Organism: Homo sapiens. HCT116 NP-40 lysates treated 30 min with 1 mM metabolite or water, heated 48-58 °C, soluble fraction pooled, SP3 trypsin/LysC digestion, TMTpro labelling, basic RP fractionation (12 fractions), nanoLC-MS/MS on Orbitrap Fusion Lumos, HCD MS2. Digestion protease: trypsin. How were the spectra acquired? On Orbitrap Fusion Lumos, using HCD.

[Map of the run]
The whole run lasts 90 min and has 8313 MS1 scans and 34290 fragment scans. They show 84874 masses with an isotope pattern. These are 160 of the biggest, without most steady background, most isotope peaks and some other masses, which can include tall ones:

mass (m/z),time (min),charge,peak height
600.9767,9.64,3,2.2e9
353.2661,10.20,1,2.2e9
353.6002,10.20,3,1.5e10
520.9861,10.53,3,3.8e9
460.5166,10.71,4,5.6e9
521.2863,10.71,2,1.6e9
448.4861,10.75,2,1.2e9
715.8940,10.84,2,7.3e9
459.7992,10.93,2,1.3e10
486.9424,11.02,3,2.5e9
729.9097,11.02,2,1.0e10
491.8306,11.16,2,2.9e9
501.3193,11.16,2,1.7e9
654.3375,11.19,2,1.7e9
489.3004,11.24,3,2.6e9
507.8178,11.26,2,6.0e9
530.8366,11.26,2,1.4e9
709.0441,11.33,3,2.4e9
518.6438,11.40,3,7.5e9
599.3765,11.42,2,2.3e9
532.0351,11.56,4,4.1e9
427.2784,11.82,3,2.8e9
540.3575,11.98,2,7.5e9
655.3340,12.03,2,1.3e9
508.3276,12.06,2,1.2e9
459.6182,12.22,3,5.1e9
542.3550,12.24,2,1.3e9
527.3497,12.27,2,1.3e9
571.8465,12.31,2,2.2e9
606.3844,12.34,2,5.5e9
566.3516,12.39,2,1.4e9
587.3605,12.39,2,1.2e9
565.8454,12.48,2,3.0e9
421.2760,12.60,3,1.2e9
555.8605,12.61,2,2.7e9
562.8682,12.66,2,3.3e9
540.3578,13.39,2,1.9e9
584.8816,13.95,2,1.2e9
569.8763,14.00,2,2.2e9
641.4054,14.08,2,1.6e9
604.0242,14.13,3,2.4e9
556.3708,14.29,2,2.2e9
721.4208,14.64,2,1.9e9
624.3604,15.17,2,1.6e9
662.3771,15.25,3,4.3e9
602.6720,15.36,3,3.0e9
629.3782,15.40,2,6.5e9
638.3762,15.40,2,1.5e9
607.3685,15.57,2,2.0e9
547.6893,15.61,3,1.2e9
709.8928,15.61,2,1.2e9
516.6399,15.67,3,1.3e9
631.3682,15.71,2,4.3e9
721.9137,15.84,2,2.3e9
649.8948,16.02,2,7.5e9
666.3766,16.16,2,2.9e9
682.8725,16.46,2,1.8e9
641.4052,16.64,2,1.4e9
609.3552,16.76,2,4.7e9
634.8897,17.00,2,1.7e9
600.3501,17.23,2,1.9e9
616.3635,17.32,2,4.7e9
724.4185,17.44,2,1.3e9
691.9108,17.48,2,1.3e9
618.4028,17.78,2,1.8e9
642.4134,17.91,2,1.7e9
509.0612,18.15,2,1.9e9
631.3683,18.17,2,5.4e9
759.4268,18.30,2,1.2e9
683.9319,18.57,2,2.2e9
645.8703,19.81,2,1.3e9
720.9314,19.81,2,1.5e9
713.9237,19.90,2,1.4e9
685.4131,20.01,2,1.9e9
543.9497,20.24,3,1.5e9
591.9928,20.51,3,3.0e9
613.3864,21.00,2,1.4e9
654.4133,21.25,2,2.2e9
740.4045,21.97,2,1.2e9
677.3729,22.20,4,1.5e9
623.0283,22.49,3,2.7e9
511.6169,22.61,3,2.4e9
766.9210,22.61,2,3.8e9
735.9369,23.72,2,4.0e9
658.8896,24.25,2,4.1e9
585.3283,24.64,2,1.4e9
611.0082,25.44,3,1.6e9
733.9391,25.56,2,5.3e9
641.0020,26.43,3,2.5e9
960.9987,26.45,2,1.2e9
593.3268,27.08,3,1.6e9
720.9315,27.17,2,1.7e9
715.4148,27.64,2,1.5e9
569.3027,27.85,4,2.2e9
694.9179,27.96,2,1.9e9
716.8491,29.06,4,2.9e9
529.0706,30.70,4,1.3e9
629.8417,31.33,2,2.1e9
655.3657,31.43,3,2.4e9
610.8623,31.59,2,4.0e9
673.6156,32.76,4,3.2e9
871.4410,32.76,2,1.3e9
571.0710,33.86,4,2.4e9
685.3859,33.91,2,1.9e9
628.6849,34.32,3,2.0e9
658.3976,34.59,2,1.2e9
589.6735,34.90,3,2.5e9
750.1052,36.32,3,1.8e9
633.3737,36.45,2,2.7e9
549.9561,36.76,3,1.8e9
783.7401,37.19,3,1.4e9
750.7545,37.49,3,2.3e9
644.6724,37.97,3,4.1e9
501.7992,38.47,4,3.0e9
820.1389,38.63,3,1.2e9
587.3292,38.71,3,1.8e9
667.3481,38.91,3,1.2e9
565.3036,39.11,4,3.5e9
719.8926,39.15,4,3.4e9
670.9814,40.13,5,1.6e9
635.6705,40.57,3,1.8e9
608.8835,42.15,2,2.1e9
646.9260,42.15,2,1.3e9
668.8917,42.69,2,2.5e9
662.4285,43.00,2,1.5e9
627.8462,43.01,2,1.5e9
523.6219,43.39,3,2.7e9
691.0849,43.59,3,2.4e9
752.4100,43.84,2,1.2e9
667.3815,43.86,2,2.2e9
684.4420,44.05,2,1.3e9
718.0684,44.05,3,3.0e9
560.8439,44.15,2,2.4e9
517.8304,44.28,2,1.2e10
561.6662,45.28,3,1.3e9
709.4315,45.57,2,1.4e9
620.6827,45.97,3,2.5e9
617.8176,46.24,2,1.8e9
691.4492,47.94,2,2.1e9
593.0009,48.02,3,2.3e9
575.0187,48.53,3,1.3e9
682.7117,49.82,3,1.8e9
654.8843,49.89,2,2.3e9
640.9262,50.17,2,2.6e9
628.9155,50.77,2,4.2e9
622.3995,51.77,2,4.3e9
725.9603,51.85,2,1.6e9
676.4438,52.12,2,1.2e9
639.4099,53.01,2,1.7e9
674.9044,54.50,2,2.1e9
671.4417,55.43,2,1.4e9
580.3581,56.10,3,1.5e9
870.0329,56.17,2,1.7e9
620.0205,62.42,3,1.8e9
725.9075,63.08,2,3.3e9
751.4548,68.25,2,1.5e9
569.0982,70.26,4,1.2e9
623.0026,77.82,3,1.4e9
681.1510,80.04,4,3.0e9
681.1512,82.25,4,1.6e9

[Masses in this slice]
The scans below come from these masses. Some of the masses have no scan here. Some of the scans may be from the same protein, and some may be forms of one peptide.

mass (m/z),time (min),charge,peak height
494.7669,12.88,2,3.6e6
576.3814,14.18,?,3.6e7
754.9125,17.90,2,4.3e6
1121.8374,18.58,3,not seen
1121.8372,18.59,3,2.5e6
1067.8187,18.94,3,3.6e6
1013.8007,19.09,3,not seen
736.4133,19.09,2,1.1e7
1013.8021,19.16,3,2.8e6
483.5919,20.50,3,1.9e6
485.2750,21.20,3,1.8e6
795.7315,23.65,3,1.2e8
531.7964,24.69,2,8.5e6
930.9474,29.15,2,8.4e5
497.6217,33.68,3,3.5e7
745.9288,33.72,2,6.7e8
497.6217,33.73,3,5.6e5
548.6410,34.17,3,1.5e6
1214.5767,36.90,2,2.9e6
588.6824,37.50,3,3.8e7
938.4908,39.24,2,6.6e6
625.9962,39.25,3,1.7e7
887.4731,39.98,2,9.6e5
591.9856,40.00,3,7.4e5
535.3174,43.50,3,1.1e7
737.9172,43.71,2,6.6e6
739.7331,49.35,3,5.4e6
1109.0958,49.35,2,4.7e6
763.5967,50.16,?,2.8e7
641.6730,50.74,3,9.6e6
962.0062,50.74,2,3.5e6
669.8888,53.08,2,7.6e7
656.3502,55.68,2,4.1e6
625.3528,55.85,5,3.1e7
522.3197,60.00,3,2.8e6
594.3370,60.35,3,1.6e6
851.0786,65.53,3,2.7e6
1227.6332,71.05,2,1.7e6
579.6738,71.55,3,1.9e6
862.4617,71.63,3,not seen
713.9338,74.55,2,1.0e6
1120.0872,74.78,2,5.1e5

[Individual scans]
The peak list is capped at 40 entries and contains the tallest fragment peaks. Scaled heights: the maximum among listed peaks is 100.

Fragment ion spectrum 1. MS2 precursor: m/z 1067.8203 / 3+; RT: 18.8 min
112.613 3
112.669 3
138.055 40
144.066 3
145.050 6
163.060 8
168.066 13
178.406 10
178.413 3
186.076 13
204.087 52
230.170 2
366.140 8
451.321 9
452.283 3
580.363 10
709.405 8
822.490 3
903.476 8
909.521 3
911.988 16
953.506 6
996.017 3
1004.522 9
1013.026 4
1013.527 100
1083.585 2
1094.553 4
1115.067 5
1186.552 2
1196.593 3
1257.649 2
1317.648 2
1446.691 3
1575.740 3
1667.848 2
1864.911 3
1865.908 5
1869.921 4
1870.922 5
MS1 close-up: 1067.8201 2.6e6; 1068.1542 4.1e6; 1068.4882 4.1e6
Assignment: [+304.2071]-FN[+1378.4757]SSSSSLEEK[+304.2071]
Assignment confidence: very likely
Runners-up: none in contention
Marked peaks: ox HexNAc fragment (138.055); ox HexNAc fragment (144.066); ox HexNAc-2H2O (168.066); ox HexNAc-H2O (186.076); ox HexNAc (204.087); ox HexHexNAc (366.140); y1 (451.321); b1 (452.283); y2 (580.363); y3 (709.405); y4 (822.490); y5 (909.521); Y0++ (911.988); Y1++ (1013.527); y7 (1083.585); Y2++ (1115.067); y9 (1257.649)

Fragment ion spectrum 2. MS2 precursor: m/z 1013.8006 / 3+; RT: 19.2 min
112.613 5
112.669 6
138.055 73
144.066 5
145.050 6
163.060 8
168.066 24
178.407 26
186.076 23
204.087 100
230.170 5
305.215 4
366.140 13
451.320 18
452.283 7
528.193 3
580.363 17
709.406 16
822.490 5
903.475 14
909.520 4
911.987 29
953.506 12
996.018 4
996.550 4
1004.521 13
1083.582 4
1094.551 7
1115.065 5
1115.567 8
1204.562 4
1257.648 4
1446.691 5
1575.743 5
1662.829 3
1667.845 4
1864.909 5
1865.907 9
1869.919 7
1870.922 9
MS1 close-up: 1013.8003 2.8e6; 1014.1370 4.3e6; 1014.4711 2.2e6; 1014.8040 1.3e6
Assignment: [+304.2071]-FN[+1216.4229]SSSSSLEEK[+304.2071]
Assignment confidence: very likely
Runners-up: none in contention
Marked peaks: ox HexNAc fragment (138.055); ox HexNAc fragment (144.066); ox HexNAc-2H2O (168.066); ox HexNAc-H2O (186.076); ox HexNAc (204.087); intact tag (305.215); ox HexHexNAc (366.140); y1 (451.320); b1 (452.283); ox Hex2HexNAc (528.193); y2 (580.363); y3 (709.406); y4 (822.490); y5 (909.520); Y0++ (911.987); y6 (996.550); y7 (1083.582); Y2++ (1115.065); Y2++ isotope (1115.567); y9 (1257.648)

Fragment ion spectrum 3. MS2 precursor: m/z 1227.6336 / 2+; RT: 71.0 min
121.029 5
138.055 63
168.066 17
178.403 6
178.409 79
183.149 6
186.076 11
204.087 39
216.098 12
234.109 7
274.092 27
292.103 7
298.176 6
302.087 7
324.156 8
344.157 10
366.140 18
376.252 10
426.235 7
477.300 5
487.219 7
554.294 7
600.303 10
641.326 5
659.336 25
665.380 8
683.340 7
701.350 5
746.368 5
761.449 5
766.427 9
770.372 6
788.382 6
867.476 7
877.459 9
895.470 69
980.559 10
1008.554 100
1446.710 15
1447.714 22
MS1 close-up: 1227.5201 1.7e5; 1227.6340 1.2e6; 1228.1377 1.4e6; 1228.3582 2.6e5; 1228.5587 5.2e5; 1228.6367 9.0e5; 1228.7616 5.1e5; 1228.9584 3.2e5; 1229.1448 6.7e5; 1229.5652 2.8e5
Assignment: [+304.2071]-ATSTTELPPEYLTSPLSQQS
Assignment confidence: very likely
Runners-up: none in contention
Marked peaks: y2-H2O (216.098); y2 (234.109); SPL internal (298.176); PPE internal (324.156); y3-H2O (344.157); b1 (376.252); PLSQ internal (426.235); b2 (477.300); PPEY internal (487.219); PLSQQ internal (554.294); PPEYL internal (600.303); y6-H2O (641.326); y6 (659.336); b4 (665.380); PPEYLT internal (701.350); y7 (746.368); b5 (766.427); a6 (867.476); b6-H2O (877.459); b6 (895.470); a7 (980.559); b7 (1008.554); y13 (1446.710); y13 isotope (1447.714)

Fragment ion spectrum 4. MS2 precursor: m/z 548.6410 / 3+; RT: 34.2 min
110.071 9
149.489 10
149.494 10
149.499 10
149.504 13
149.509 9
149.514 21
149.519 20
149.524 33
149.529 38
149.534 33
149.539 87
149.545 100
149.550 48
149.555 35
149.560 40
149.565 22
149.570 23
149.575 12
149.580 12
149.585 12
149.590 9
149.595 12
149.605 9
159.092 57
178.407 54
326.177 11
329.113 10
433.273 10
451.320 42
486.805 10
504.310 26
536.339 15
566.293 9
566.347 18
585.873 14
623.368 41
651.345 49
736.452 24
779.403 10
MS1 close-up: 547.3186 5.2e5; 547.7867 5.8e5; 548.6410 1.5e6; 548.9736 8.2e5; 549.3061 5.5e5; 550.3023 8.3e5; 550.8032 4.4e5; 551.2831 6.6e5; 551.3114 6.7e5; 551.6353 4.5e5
Assignment: [+304.2071]-QAM[+15.9949]WALGDK[+304.2071]
Assignment confidence: near certain
Runners-up: none in contention
Marked peaks: imm(W) (159.092); b1 (433.273); y1 (451.320); b2 (504.310); y2 (566.347); y3 (623.368); b3 (651.345); y4 (736.452)

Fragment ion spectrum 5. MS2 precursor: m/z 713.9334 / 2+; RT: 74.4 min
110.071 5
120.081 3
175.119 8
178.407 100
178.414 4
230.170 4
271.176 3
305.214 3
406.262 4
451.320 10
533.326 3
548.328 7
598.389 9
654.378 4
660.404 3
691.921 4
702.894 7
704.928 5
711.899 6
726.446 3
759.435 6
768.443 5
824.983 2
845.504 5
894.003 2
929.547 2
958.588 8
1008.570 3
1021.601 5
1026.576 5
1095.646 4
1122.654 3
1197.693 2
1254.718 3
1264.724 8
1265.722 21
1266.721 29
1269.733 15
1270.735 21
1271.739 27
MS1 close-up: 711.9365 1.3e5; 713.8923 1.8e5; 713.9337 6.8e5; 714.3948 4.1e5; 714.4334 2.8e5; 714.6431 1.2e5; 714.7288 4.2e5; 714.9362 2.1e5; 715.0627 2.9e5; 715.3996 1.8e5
Assignment: [+304.2071]-TFTLSATLLR
Assignment confidence: very likely
Runners-up: none in contention
Marked peaks: imm(F) (120.081); y1 (175.119); y2-NH3 (271.176); intact tag (305.214); b1 (406.262); b3 (654.378); y6 (660.404); precursor-H2O++ (704.928); b7-H2O (1008.570); y9 (1021.601); b7 (1026.576)

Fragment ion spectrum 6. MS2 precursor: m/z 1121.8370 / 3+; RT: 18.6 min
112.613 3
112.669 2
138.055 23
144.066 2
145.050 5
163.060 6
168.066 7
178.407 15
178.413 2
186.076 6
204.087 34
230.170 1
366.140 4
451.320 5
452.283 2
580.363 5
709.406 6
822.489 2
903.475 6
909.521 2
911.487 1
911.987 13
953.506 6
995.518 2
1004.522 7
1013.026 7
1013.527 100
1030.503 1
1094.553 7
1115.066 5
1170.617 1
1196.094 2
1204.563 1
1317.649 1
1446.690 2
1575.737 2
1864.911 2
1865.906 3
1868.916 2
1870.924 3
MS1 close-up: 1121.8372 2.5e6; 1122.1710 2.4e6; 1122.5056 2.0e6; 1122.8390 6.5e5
Assignment: [+304.2071]-FN[+1540.5285]SSSSSLEEK[+304.2071]
Assignment confidence: very likely
Runners-up: none in contention
Marked peaks: ox HexNAc fragment (138.055); ox HexNAc fragment (144.066); ox HexNAc-2H2O (168.066); ox HexNAc-H2O (186.076); ox HexNAc (204.087); ox HexHexNAc (366.140); y1 (451.320); b1 (452.283); y2 (580.363); y3 (709.406); y4 (822.489); y5 (909.521); Y0++ (911.987); Y1++ (1013.527); Y2++ (1115.066); y8 (1170.617); Y3++ (1196.094)

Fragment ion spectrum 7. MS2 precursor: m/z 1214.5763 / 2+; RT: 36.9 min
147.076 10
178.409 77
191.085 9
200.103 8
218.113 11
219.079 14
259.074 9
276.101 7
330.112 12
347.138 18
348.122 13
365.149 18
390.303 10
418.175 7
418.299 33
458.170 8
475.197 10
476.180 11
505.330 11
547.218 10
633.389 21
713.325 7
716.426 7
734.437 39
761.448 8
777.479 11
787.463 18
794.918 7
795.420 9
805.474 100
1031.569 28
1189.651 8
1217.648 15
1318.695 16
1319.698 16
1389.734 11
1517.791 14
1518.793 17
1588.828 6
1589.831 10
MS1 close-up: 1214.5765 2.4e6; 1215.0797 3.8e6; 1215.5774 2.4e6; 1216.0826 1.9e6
Assignment: [+304.2071]-ISQTAPEWTAQAM[+15.9949]EAQM[+15.9949]AQ
Assignment confidence: near certain
Runners-up: none in contention
Marked peaks: y1 (147.076); AM[+15.9949]-CO internal (191.085); y2-H2O (200.103); y2 (218.113); AM[+15.9949] internal (219.079); QM[+15.9949] internal (276.101); y3-H2O (347.138); y3-NH3 (348.122); y3 (365.149); a1 (390.303); AQAM[+15.9949] internal (418.175); b1 (418.299); y4-H2O (475.197); y4-NH3 (476.180); b2 (505.330); y5-NH3 (547.218); b3 (633.389); PEWTAQ internal (713.325); b4-H2O (716.426); b4 (734.437); a5 (777.479); b5-H2O (787.463); b5 (805.474); b7 (1031.569); a8 (1189.651); b8 (1217.648); b9 (1318.695); b9 isotope (1319.698); b10 (1389.734); b11 (1517.791); b11 isotope (1518.793); b12 (1588.828); b12 isotope (1589.831)

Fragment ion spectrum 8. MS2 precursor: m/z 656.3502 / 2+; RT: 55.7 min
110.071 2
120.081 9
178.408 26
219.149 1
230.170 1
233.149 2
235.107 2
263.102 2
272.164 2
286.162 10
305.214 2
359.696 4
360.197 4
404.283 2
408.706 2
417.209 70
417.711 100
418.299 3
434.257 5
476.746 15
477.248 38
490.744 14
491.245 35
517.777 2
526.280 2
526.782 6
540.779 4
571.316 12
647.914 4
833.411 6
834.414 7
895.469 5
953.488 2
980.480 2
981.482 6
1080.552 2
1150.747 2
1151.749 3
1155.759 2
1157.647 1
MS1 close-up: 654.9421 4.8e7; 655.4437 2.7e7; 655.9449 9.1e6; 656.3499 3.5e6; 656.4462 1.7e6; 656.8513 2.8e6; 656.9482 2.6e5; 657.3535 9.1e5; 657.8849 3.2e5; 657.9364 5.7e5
Assignment: [+304.2071]-EHFDFVLT
Assignment confidence: near certain
Runners-up: none in contention
Marked peaks: imm(H) (110.071); imm(F) (120.081); y2 (233.149); intact tag (305.214); b4++ (417.209); b1 (434.257); b5++ (490.744); b2 (571.316); b4 (833.411); b5 (980.480)

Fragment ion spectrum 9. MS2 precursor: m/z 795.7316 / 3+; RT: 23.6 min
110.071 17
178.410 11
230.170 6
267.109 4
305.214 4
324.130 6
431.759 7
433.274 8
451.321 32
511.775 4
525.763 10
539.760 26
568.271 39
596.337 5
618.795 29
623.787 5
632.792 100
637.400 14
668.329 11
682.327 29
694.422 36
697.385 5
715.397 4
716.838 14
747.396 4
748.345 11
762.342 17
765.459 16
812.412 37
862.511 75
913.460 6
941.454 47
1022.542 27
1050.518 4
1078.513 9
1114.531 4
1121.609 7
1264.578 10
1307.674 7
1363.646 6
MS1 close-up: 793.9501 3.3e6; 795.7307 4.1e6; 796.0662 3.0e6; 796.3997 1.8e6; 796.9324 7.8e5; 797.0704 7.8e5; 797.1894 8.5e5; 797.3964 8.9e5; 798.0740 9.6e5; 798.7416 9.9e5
Assignment: no peptide assigned

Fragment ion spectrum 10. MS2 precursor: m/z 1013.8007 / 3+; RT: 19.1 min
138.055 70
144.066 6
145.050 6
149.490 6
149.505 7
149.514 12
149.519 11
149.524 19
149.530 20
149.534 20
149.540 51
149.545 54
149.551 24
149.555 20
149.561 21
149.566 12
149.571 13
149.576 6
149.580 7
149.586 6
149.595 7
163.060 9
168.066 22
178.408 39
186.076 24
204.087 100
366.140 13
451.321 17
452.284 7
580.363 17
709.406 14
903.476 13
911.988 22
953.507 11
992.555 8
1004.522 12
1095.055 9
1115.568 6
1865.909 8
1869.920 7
Assignment: unidentified

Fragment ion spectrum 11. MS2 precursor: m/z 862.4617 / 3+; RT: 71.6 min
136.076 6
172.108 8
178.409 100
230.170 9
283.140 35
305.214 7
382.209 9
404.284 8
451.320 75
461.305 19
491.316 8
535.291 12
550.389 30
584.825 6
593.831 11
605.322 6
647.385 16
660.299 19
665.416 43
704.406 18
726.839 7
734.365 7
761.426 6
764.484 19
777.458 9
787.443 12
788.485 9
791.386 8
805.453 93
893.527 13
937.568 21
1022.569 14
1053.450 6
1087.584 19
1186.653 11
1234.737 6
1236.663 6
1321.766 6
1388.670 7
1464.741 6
Assignment: [+304.2071]-GVWGTPGQVYDVEEVDVK[+304.2071]
Assignment confidence: near certain
Runners-up: none in contention
Marked peaks: imm(Y) (136.076); PGQ internal (283.140); intact tag (305.214); PGQV internal (382.209); y1 (451.320); b2 (461.305); y2 (550.389); b3 (647.385); PGQVYD internal (660.299); y3 (665.416); b4 (704.406); y4 (764.484); a5 (777.458); b5-H2O (787.443); b5 (805.453); y5 (893.527); y6 (1022.569); b8 (1087.584); b9 (1186.653); y8 (1236.663); b11 (1464.741)

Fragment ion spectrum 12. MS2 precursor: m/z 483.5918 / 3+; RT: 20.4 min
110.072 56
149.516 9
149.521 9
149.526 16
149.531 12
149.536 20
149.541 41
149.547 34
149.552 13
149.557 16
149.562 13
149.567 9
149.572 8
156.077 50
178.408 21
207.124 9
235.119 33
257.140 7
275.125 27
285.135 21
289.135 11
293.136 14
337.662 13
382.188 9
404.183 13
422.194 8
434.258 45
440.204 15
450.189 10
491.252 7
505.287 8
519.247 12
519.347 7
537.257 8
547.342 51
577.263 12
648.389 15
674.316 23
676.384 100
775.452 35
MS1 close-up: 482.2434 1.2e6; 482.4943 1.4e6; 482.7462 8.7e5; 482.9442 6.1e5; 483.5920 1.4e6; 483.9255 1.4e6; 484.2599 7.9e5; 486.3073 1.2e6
Assignment: [+304.2071]-ELEVPHFHH
Assignment confidence: near certain
Runners-up: none in contention
Marked peaks: imm(H) (110.072); y1 (156.077); PH-CO internal (207.124); PH internal (235.119); HF-CO internal (257.140); y2-H2O (275.125); HF internal (285.135); y4++ (289.135); y2 (293.136); y5++ (337.662); PHF internal (382.188); y3-H2O (422.194); b1 (434.258); y3 (440.204); b6++ (505.287); PHFH internal (519.247); a2 (519.347); b2 (547.342); y4 (577.263); a3 (648.389); y5 (674.316); b3 (676.384); b4 (775.452)

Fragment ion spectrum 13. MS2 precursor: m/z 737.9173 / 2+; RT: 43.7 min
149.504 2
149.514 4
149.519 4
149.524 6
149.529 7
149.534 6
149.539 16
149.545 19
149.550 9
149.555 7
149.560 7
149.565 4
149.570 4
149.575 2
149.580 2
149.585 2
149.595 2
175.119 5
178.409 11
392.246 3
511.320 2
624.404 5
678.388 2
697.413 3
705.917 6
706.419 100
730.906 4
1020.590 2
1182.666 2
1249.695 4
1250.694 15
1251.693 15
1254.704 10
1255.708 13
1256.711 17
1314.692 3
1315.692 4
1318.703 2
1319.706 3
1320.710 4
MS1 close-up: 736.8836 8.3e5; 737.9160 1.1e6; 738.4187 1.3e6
Assignment: [+304.2071]-SFIM[+15.9949]SSTLIR
Assignment confidence: toss-up
Runners-up: none in contention
Marked peaks: y1 (175.119); b1 (392.246); a2 (511.320); a3 (624.404); precursor-CH4SO++ (705.917)

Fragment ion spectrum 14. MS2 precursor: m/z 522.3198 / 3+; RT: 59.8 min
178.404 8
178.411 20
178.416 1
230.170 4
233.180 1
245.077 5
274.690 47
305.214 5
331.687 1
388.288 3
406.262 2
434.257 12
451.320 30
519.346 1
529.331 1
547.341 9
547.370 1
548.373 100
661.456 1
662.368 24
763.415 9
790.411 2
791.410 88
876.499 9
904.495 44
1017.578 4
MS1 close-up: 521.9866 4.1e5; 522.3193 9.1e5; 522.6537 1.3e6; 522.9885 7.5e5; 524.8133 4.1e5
Assignment: [+304.2071]-EIDELIPK[+304.2071]
Assignment confidence: near certain
Runners-up: none in contention
Marked peaks: DE internal (245.077); y2++ (274.690); intact tag (305.214); a1 (406.262); b1 (434.257); y1 (451.320); a2 (519.346); b2-H2O (529.331); b2 (547.341); y2 (548.373); y3 (661.456); b3 (662.368); a4 (763.415); b4 (791.410); a5 (876.499); b5 (904.495); b6 (1017.578)

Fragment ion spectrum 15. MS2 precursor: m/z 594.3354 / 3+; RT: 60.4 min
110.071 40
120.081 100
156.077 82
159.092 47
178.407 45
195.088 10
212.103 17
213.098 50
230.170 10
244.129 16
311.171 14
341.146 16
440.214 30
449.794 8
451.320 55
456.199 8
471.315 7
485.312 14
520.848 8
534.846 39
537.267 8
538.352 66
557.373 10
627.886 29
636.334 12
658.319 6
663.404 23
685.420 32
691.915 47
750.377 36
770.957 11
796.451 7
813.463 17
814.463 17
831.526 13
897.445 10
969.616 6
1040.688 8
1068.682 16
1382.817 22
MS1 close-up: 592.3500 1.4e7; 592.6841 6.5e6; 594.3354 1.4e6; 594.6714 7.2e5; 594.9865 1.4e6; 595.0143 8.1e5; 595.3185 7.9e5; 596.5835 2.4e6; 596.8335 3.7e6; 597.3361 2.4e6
Assignment: [+304.2071]-RIPVQAVWAGWGH
Assignment confidence: near certain
Runners-up: none in contention
Marked peaks: imm(H) (110.071); y1 (156.077); imm(W) (159.092); y2-H2O (195.088); y2 (213.098); b5++ (449.794); y4 (456.199); b6++ (485.312); b7++ (534.846); b2-NH3 (557.373); b8++ (627.886); b9++ (663.404); b10++ (691.915); b12++ (813.463); b6 (969.616); a7 (1040.688); b7 (1068.682); b10 (1382.817)

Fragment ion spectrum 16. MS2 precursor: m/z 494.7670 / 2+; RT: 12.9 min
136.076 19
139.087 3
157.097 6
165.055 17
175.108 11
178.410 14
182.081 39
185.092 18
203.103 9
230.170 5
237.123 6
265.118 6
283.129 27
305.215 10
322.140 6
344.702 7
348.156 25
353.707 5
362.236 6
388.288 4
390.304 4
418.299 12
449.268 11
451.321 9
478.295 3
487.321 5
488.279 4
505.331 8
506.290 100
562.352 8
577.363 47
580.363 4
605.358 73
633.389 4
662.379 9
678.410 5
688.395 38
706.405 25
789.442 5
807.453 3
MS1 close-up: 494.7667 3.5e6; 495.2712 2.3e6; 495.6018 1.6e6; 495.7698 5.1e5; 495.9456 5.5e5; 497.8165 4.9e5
Assignment: [+304.2071]-GSGVTTY
Assignment confidence: near certain
Runners-up: none in contention
Marked peaks: imm(Y) (136.076); GV internal (157.097); TT-CO internal (175.108); y1 (182.081); TT-H2O internal (185.092); TT internal (203.103); y2-H2O (265.118); y2 (283.129); intact tag (305.215); b1 (362.236); b2 (449.268); a3 (478.295); b3-H2O (488.279); b3 (506.290); a4 (577.363); b4 (605.358); a5 (678.410); b5-H2O (688.395); b5 (706.405); b6-H2O (789.442); b6 (807.453)

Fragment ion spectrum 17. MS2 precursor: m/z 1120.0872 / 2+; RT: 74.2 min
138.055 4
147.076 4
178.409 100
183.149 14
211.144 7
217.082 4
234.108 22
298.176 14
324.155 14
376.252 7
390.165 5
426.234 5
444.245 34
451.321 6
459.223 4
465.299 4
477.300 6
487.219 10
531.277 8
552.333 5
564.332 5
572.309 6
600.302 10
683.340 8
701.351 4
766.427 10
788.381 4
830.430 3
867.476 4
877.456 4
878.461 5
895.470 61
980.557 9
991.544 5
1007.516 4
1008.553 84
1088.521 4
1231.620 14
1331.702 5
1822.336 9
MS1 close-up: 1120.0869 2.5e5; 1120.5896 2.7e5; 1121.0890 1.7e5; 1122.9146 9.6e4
Relative to scan 3, this peptide measures about 215.09 Da lighter. Recurring here: scan 3's b1, b2, b5, b6 and b7. Moved by the same mass: that scan's y6 to 444.245 (y4 here), y7 to 531.277 (y5 here), y13 to 1231.620 (y11 here).
Assignment: [+304.2071]-ATSTTELPPEYLTSPLSQ
Assignment confidence: near certain
Runners-up: none in contention
Marked peaks: y1 (147.076); LP-CO internal (183.149); LP internal (211.144); y2-NH3 (217.082); y2 (234.108); SPL internal (298.176); PPE internal (324.155); b1 (376.252); PEY internal (390.165); y4-H2O (426.234); y4 (444.245); b2 (477.300); PPEY internal (487.219); y5 (531.277); b3 (564.332); PPEYL internal (600.302); PPEYLT internal (701.351); b5 (766.427); a6 (867.476); b6-H2O (877.456); b6 (895.470); a7 (980.557); b7 (1008.553); y11 (1231.620); b10 (1331.702)

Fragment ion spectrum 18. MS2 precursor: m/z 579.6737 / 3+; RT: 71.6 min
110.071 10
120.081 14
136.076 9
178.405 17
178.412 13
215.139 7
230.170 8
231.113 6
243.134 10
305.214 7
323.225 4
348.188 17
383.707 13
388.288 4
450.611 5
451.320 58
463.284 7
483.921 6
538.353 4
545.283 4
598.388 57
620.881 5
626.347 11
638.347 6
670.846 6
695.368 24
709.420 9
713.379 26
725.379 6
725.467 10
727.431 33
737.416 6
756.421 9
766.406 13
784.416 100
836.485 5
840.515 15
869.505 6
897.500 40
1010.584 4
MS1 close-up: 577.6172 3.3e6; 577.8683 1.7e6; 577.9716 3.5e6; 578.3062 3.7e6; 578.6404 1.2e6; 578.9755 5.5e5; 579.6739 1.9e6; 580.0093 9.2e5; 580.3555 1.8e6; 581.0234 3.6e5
Assignment: [+304.2071]-TGYSAILEFK[+304.2071]
Assignment confidence: near certain
Runners-up: none in contention
Marked peaks: imm(F) (120.081); imm(Y) (136.076); LE-CO internal (215.139); LE internal (243.134); intact tag (305.214); y1 (451.320); b2 (463.284); y2 (598.388); b3 (626.347); b4-H2O (695.368); y3-H2O (709.420); b4 (713.379); y3 (727.431); a5 (756.421); b5-H2O (766.406); b5 (784.416); y4 (840.515); a6 (869.505); b6 (897.500); b7 (1010.584)

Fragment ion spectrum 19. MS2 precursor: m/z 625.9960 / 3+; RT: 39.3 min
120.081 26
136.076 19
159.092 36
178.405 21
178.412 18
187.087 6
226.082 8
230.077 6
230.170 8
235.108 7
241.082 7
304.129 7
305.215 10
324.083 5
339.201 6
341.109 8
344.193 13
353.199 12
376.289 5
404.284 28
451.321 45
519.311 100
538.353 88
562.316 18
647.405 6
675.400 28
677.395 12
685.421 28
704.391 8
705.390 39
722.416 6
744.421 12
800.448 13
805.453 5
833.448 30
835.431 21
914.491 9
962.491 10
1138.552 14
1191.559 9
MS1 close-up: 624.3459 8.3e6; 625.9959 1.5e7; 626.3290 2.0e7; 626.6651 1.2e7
Assignment: [+304.2071]-VDWQENDFSK[+304.2071]
Assignment confidence: near certain
Runners-up: none in contention
Marked peaks: imm(F) (120.081); imm(W) (159.092); ND internal (230.077); FS internal (235.108); intact tag (305.215); a1 (376.289); b1 (404.284); y1 (451.321); b2 (519.311); y2 (538.353); a3 (677.395); y3 (685.421); b3 (705.390); y4 (800.448); a4 (805.453); b4 (833.448); y5 (914.491); b5 (962.491); b7 (1191.559)

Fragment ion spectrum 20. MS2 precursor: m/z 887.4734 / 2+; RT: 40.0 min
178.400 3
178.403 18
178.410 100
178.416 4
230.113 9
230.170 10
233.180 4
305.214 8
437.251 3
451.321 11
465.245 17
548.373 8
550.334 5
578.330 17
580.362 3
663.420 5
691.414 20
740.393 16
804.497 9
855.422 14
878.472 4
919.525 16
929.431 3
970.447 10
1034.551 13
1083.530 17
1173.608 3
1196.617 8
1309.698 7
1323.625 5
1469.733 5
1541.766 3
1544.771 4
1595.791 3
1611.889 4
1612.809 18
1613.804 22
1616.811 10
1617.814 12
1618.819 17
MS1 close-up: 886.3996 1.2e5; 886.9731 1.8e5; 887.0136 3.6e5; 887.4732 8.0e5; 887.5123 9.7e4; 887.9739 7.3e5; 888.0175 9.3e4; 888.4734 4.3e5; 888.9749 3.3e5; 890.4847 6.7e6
Assignment: [+304.2071]-C[+57.0215]LILDDC[+57.0215]EK[+304.2071]
Assignment confidence: near certain
Runners-up: none in contention
Marked peaks: intact tag (305.214); a1 (437.251); y1 (451.321); b1 (465.245); a2 (550.334); b2 (578.330); y2 (580.362); a3 (663.420); b3 (691.414); y3 (740.393); b4 (804.497); y4 (855.422); precursor-H2O++ (878.472); b5 (919.525); y5 (970.447); b6 (1034.551); y6 (1083.530); y7 (1196.617); y8 (1309.698); b8 (1323.625)

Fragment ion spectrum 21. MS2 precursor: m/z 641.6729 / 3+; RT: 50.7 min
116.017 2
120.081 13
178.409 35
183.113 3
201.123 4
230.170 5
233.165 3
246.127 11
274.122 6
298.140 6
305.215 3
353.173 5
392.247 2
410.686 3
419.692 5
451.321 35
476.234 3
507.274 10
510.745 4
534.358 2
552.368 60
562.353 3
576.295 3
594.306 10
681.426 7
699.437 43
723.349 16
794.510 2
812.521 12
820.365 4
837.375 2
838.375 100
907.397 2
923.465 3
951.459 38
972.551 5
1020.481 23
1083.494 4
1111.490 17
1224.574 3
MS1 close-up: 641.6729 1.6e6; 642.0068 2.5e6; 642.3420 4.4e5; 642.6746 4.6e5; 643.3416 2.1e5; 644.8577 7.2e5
Assignment: [+304.2071]-SDSEDIC[+57.0215]LFTK[+304.2071]
Assignment confidence: near certain
Runners-up: none in contention
Marked peaks: imm(F) (120.081); IC[+57.0215]-CO internal (246.127); IC[+57.0215] internal (274.122); intact tag (305.215); b1 (392.247); y1 (451.321); b2 (507.274); y2-H2O (534.358); y2 (552.368); b3-H2O (576.295); b3 (594.306); y3-H2O (681.426); y3 (699.437); b4 (723.349); y4-H2O (794.510); y4 (812.521); b5-H2O (820.365); b5 (838.375); a6 (923.465); b6 (951.459); y5 (972.551); a7 (1083.494); b7 (1111.490); b8 (1224.574)

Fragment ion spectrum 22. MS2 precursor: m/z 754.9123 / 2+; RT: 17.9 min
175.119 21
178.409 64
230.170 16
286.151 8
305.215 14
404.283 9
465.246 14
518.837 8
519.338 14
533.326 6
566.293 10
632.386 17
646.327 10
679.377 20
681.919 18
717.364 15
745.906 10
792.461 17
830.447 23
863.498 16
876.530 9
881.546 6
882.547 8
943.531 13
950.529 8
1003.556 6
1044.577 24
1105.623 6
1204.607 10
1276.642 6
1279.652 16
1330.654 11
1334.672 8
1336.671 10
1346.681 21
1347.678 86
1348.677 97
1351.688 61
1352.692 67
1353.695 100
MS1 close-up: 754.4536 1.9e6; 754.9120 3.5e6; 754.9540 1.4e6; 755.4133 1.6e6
Assignment: [+304.2071]-C[+57.0215]TILASAGQQR
Assignment confidence: near certain
Runners-up: none in contention
Marked peaks: y1 (175.119); y2-NH3 (286.151); intact tag (305.215); b1 (465.246); b2 (566.293); y6 (646.327); b3 (679.377); y7 (717.364); precursor-H2O++ (745.906); b4 (792.461); y8 (830.447); b5 (863.498); y9 (943.531); b6 (950.529); b7-H2O (1003.556); y10 (1044.577)

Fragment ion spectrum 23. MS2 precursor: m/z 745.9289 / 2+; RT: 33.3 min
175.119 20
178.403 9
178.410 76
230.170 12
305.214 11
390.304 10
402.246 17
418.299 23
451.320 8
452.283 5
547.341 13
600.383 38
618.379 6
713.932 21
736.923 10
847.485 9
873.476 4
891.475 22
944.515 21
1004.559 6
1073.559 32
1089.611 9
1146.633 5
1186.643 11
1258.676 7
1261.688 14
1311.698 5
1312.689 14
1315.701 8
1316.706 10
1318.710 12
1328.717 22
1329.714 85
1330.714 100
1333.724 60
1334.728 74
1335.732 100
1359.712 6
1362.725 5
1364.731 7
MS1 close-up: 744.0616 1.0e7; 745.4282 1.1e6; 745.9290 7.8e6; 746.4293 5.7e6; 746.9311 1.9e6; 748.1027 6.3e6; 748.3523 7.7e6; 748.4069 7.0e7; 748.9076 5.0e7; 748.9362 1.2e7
Assignment: [+304.2071]-LEATQLEGVAR
Assignment confidence: near certain
Runners-up: none in contention
Marked peaks: y1 (175.119); intact tag (305.214); a1 (390.304); y4 (402.246); b1 (418.299); b2 (547.341); b3 (618.379); precursor-H2O++ (736.923); b5 (847.485); y8 (873.476); y9 (944.515); y10 (1073.559); b7 (1089.611); b8 (1146.633)

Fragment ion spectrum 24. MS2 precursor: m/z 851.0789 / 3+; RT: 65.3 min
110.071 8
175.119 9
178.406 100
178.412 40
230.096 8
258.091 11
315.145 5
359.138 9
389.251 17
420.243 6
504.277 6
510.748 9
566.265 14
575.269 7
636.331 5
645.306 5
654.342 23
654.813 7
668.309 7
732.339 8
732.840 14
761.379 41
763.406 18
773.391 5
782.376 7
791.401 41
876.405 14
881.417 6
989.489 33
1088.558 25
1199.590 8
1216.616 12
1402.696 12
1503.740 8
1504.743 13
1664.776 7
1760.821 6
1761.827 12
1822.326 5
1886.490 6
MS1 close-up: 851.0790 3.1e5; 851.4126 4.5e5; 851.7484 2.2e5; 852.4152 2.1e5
Assignment: [+304.2071]-DFSHPC[+57.0215]TWQVLDGAEDTLR
Assignment confidence: near certain
Runners-up: none in contention
Marked peaks: imm(H) (110.071); y1 (175.119); PC[+57.0215]-CO internal (230.096); PC[+57.0215] internal (258.091); WQ internal (315.145); PC[+57.0215]T internal (359.138); y3 (389.251); b1 (420.243); y4 (504.277); b7-H2O++ (566.265); b7++ (575.269); b3-H2O (636.331); b3 (654.342); b8++ (668.309); b9++ (732.339); b9++ isotope (732.840); y7 (761.379); a4 (763.406); b4-H2O (773.391); b4 (791.401); y8 (876.405); y9 (989.489); y10 (1088.558); y11-NH3 (1199.590); y11 (1216.616); y12 (1402.696); y13 (1503.740); y13 isotope (1504.743); y15 (1760.821)

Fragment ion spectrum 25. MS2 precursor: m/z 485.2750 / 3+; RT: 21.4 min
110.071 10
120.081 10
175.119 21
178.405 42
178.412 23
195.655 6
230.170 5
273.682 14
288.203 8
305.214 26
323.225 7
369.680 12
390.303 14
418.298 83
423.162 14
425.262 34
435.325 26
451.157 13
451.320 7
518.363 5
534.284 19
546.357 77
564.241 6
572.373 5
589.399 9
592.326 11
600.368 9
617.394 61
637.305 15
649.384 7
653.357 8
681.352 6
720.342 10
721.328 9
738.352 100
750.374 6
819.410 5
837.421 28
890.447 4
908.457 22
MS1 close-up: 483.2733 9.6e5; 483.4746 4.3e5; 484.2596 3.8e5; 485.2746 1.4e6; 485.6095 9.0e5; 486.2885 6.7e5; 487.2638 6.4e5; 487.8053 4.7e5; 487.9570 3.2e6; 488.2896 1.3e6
Assignment: [+304.2071]-LQAVTD[-18.0106]DHIR
Assignment confidence: toss-up
Runners-up: [+304.2071]-LQAVTDD[-18.0106]HIR - toss-up
These differ only in where the modification sits.
Marked peaks (top candidate): imm(H) (110.071); y1 (175.119); y2 (288.203); intact tag (305.214); y6++ (369.680); a1 (390.303); b1 (418.298); y3 (425.262); TD[-18.0106]DH internal (451.157); a2 (518.363); b2 (546.357); a3 (589.399); b3-NH3 (600.368); b3 (617.394); y5 (637.305); y6-H2O (720.342); y6-NH3 (721.328); y6 (738.352); y7-H2O (819.410); y7 (837.421); y8-H2O (890.447); y8 (908.457)

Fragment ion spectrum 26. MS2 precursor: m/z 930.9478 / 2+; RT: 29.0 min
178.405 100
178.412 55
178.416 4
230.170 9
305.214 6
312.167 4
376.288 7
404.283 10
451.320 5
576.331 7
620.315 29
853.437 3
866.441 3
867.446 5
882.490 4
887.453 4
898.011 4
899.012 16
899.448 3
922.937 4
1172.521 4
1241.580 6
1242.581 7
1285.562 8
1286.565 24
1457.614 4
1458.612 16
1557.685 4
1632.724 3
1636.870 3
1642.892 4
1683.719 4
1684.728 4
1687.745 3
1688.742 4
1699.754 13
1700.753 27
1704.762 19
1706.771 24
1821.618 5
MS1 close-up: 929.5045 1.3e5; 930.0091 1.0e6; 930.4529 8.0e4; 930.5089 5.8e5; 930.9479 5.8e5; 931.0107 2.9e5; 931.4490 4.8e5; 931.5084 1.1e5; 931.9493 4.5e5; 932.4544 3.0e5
Assignment: [+304.2071]-VGDNYLC[+57.0215]DYQGPR
Assignment confidence: likely
Runners-up: none in contention
Marked peaks: intact tag (305.214); y3-NH3 (312.167); a1 (376.288); b1 (404.283); b3 (576.331); y5 (620.315); b5 (853.437); b8 (1241.580); b8 isotope (1242.581); y10 (1285.562); y12 (1457.614)

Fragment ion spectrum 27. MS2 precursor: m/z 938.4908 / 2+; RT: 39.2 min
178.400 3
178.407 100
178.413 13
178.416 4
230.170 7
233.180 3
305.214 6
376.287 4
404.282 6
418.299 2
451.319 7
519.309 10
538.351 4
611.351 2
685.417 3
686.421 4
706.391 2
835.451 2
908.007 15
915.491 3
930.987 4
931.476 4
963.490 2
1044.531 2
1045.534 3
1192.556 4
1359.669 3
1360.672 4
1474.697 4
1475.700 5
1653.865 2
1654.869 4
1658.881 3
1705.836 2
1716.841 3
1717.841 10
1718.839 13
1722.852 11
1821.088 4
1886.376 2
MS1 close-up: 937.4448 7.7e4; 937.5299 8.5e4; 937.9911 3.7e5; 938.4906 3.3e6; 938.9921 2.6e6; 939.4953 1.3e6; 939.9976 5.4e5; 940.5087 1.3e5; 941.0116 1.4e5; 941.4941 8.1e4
The same neutral mass as scan 19, at another charge and at about the same time. Shared peaks include that scan's b1, b2, y1, y2 and y3.
Assignment: [+304.2071]-VDWQENDFSK[+304.2071]
Assignment confidence: very likely
Runners-up: none in contention
Marked peaks: intact tag (305.214); a1 (376.287); b1 (404.282); y1 (451.319); b2 (519.309); y2 (538.351); y3 (685.417)

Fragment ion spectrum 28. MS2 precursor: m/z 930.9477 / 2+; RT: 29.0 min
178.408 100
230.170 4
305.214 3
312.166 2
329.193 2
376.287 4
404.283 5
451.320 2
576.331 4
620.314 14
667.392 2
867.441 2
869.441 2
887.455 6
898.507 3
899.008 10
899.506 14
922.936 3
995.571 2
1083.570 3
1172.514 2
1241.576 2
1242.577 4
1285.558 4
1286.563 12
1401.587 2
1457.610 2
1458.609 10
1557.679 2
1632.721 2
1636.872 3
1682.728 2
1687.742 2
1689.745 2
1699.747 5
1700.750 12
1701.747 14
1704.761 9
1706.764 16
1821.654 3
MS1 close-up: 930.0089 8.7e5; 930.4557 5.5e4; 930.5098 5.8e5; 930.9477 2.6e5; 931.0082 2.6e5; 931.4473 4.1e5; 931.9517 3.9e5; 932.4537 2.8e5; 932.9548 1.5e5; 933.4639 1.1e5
Assignment: [+304.2071]-VGDNYLC[+57.0215]DYQGPR
Assignment confidence: likely
Runners-up: none in contention
Marked peaks: intact tag (305.214); y3-NH3 (312.166); y3 (329.193); a1 (376.287); b1 (404.283); b3 (576.331); y5 (620.314); b8 (1241.576); y10 (1285.558); y12 (1457.610)

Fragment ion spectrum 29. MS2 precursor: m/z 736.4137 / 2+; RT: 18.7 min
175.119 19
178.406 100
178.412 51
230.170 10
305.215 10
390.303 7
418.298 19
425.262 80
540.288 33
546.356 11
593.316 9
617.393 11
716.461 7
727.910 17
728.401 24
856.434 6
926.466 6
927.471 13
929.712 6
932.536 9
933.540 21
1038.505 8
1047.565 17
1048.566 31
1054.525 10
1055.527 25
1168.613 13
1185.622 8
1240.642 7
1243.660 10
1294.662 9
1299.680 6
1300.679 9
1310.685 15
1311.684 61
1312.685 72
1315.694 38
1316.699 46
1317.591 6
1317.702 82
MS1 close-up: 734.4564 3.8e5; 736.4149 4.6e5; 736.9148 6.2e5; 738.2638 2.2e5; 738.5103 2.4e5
Assignment: [+304.2071]-LQAVTDDHIR
Assignment confidence: near certain
Runners-up: none in contention
Marked peaks: y1 (175.119); intact tag (305.215); a1 (390.303); b1 (418.298); y3 (425.262); y4 (540.288); b2 (546.356); b3 (617.393); b4 (716.461); y8 (926.466); b6 (932.536); b7 (1047.565); y9 (1054.525)

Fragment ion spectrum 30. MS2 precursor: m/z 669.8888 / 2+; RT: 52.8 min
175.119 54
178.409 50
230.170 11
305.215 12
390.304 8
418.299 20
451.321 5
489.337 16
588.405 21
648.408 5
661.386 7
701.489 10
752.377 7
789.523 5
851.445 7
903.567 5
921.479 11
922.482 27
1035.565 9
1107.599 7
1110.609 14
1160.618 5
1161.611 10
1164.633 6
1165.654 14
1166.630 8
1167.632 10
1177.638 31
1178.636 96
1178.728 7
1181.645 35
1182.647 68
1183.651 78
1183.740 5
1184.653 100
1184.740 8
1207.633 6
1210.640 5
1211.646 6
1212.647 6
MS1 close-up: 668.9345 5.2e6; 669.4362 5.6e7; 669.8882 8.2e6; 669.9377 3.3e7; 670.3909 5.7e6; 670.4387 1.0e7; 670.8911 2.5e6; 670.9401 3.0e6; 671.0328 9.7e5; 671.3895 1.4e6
Assignment: [+304.2071]-LAVISNFDR
Assignment confidence: near certain
Runners-up: none in contention
Marked peaks: y1 (175.119); intact tag (305.215); a1 (390.304); b1 (418.299); b2 (489.337); b3 (588.405); b4 (701.489); y8 (921.479)

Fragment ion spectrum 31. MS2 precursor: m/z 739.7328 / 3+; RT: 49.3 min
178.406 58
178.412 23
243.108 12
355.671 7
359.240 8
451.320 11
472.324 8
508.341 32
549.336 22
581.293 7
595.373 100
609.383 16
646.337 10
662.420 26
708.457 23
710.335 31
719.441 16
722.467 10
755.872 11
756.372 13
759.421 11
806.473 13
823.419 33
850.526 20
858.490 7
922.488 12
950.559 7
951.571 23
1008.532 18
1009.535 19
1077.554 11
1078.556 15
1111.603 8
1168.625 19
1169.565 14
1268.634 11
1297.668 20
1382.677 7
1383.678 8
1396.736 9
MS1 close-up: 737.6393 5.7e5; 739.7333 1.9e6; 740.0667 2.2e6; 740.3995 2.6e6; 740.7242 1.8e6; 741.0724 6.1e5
Assignment: [+304.2071]-PFLGSSDC[+57.0215]VNQISGK[+304.2071]
Assignment confidence: near certain
Runners-up: none in contention
Marked peaks: y1 (451.320); y2 (508.341); b2 (549.336); y3 (595.373); b3 (662.420); y4 (708.457); b4 (719.441); b5 (806.473); y6 (950.559); b7 (1008.532); b7 isotope (1009.535)

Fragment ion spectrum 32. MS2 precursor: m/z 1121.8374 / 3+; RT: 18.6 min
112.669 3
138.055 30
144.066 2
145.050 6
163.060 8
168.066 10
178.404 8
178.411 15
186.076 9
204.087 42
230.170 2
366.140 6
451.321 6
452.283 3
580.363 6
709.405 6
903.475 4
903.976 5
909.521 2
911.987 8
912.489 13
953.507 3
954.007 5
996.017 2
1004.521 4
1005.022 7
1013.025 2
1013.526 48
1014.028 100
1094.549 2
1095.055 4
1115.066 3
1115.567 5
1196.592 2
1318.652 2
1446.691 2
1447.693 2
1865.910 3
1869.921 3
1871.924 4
Assignment: [+304.2071]-FN[+1540.5285]SSSSSLEEK[+304.2071]
Assignment confidence: very likely
Runners-up: none in contention
Marked peaks: ox HexNAc fragment (138.055); ox HexNAc fragment (144.066); ox HexNAc-2H2O (168.066); ox HexNAc-H2O (186.076); ox HexNAc (204.087); ox HexHexNAc (366.140); y1 (451.321); b1 (452.283); y2 (580.363); y3 (709.405); y5 (909.521); Y0++ (911.987); Y0++ isotope (912.489); Y1++ (1013.526); Y1++ isotope (1014.028); Y2++ (1115.066); Y2++ isotope (1115.567)

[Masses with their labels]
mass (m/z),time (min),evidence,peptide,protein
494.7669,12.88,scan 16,[+304.2071]-GSGVTTY,RDH11
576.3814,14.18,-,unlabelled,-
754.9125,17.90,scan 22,[+304.2071]-C[+57.0215]TILASAGQQR,COPS4
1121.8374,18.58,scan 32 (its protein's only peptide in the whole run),[+304.2071]-FN[+1540.5285]SSSSSLEEK[+304.2071],SIL1 (rests on one peptide)
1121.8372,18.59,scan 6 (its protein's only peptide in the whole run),[+304.2071]-FN[+1540.5285]SSSSSLEEK[+304.2071],SIL1 (rests on one peptide)
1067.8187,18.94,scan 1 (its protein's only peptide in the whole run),[+304.2071]-FN[+1378.4757]SSSSSLEEK[+304.2071],SIL1 (rests on one peptide)
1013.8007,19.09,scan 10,unlabelled,-
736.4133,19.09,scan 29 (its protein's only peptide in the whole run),[+304.2071]-LQAVTDDHIR,BLVRB (rests on one peptide)
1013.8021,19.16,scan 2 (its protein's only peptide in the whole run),[+304.2071]-FN[+1216.4229]SSSSSLEEK[+304.2071],SIL1 (rests on one peptide)
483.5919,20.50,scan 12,[+304.2071]-ELEVPHFHH,PDCD4
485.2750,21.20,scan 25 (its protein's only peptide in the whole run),[+304.2071]-LQAVTD[-18.0106]DHIR (site uncertain),BLVRB (rests on one peptide)
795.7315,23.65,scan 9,unlabelled,-
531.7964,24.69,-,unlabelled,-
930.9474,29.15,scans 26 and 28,[+304.2071]-VGDNYLC[+57.0215]DYQGPR (uncertain),"HDHD3, if the peptide is right"
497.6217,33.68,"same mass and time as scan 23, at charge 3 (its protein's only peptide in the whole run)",[+304.2071]-LEATQLEGVAR,SPEN (rests on one peptide)
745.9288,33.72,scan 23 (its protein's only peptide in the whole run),[+304.2071]-LEATQLEGVAR,SPEN (rests on one peptide)
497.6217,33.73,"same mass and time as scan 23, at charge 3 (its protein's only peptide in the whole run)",[+304.2071]-LEATQLEGVAR,SPEN (rests on one peptide)
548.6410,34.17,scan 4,[+304.2071]-QAM[+15.9949]WALGDK[+304.2071],ACACA
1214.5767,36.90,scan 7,[+304.2071]-ISQTAPEWTAQAM[+15.9949]EAQM[+15.9949]AQ,COPS4
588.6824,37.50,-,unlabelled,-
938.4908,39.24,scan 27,[+304.2071]-VDWQENDFSK[+304.2071],ACACA
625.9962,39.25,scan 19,[+304.2071]-VDWQENDFSK[+304.2071],ACACA
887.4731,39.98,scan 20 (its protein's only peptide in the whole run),[+304.2071]-C[+57.0215]LILDDC[+57.0215]EK[+304.2071],ZZZ3 (rests on one peptide)
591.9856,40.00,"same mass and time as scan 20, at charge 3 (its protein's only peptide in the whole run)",[+304.2071]-C[+57.0215]LILDDC[+57.0215]EK[+304.2071],ZZZ3 (rests on one peptide)
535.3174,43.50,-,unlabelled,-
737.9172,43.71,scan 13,[+304.2071]-SFIM[+15.9949]SSTLIR (uncertain),"ZNF629, if the peptide is right"
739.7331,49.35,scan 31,[+304.2071]-PFLGSSDC[+57.0215]VNQISGK[+304.2071],OSBPL8
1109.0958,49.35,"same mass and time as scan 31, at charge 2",[+304.2071]-PFLGSSDC[+57.0215]VNQISGK[+304.2071],OSBPL8
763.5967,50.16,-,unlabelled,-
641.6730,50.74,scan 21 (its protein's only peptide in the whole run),[+304.2071]-SDSEDIC[+57.0215]LFTK[+304.2071],RSL1D1 (rests on one peptide)
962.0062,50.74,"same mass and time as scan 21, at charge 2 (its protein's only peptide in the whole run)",[+304.2071]-SDSEDIC[+57.0215]LFTK[+304.2071],RSL1D1 (rests on one peptide)
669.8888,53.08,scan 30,[+304.2071]-LAVISNFDR,HDHD3
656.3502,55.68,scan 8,[+304.2071]-EHFDFVLT,HDHD3
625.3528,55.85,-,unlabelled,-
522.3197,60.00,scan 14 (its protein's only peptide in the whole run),[+304.2071]-EIDELIPK[+304.2071],ANKRD17 (rests on one peptide)
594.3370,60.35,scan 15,[+304.2071]-RIPVQAVWAGWGH,ACACA (or a close relative)
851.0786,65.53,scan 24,[+304.2071]-DFSHPC[+57.0215]TWQVLDGAEDTLR,HDHD3
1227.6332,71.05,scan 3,[+304.2071]-ATSTTELPPEYLTSPLSQQS,HGS
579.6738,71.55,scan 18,[+304.2071]-TGYSAILEFK[+304.2071],OSBPL8
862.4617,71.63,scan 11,[+304.2071]-GVWGTPGQVYDVEEVDVK[+304.2071],PDCD4
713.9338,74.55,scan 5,[+304.2071]-TFTLSATLLR,ZNF629
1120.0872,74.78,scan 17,[+304.2071]-ATSTTELPPEYLTSPLSQ,HGS

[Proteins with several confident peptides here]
- Scans 3 and 17: 2 peptides of Hepatocyte growth factor-regulated tyrosine kinase substrate (HGS, O14964). These scans cover residues 227-246 of its 777 residues.
- Scans 4, 15, 19 and 27: 3 peptides of Acetyl-CoA carboxylase 1 (ACACA, Q13085). These scans cover residues 199-211, 235-243 and 267-276 of its 2346 residues. 1 of the peptides could also come from a close relative.
- Scans 7 and 22: 2 peptides of COP9 signalosome complex subunit 4 (COPS4, Q9BT78). These scans cover residues 232-242 and 388-406 of its 406 residues.
- Scans 8, 24 and 30: 3 peptides of Haloacid dehalogenase-like hydrolase domain-containing protein 3 (HDHD3, Q9BSH5). These scans cover residues 104-122, 131-139 and 152-159 of its 251 residues. Scans 26 and 28 may belong here too.
- Scans 11 and 12: 2 peptides of Programmed cell death protein 4 (PDCD4, Q53EL6). These scans cover residues 122-139 and 353-361 of its 469 residues.
- Scans 18 and 31: 2 peptides of Oxysterol-binding protein-related protein 8 (OSBPL8, Q9BZF1). These scans cover residues 598-607 and 610-624 of its 889 residues.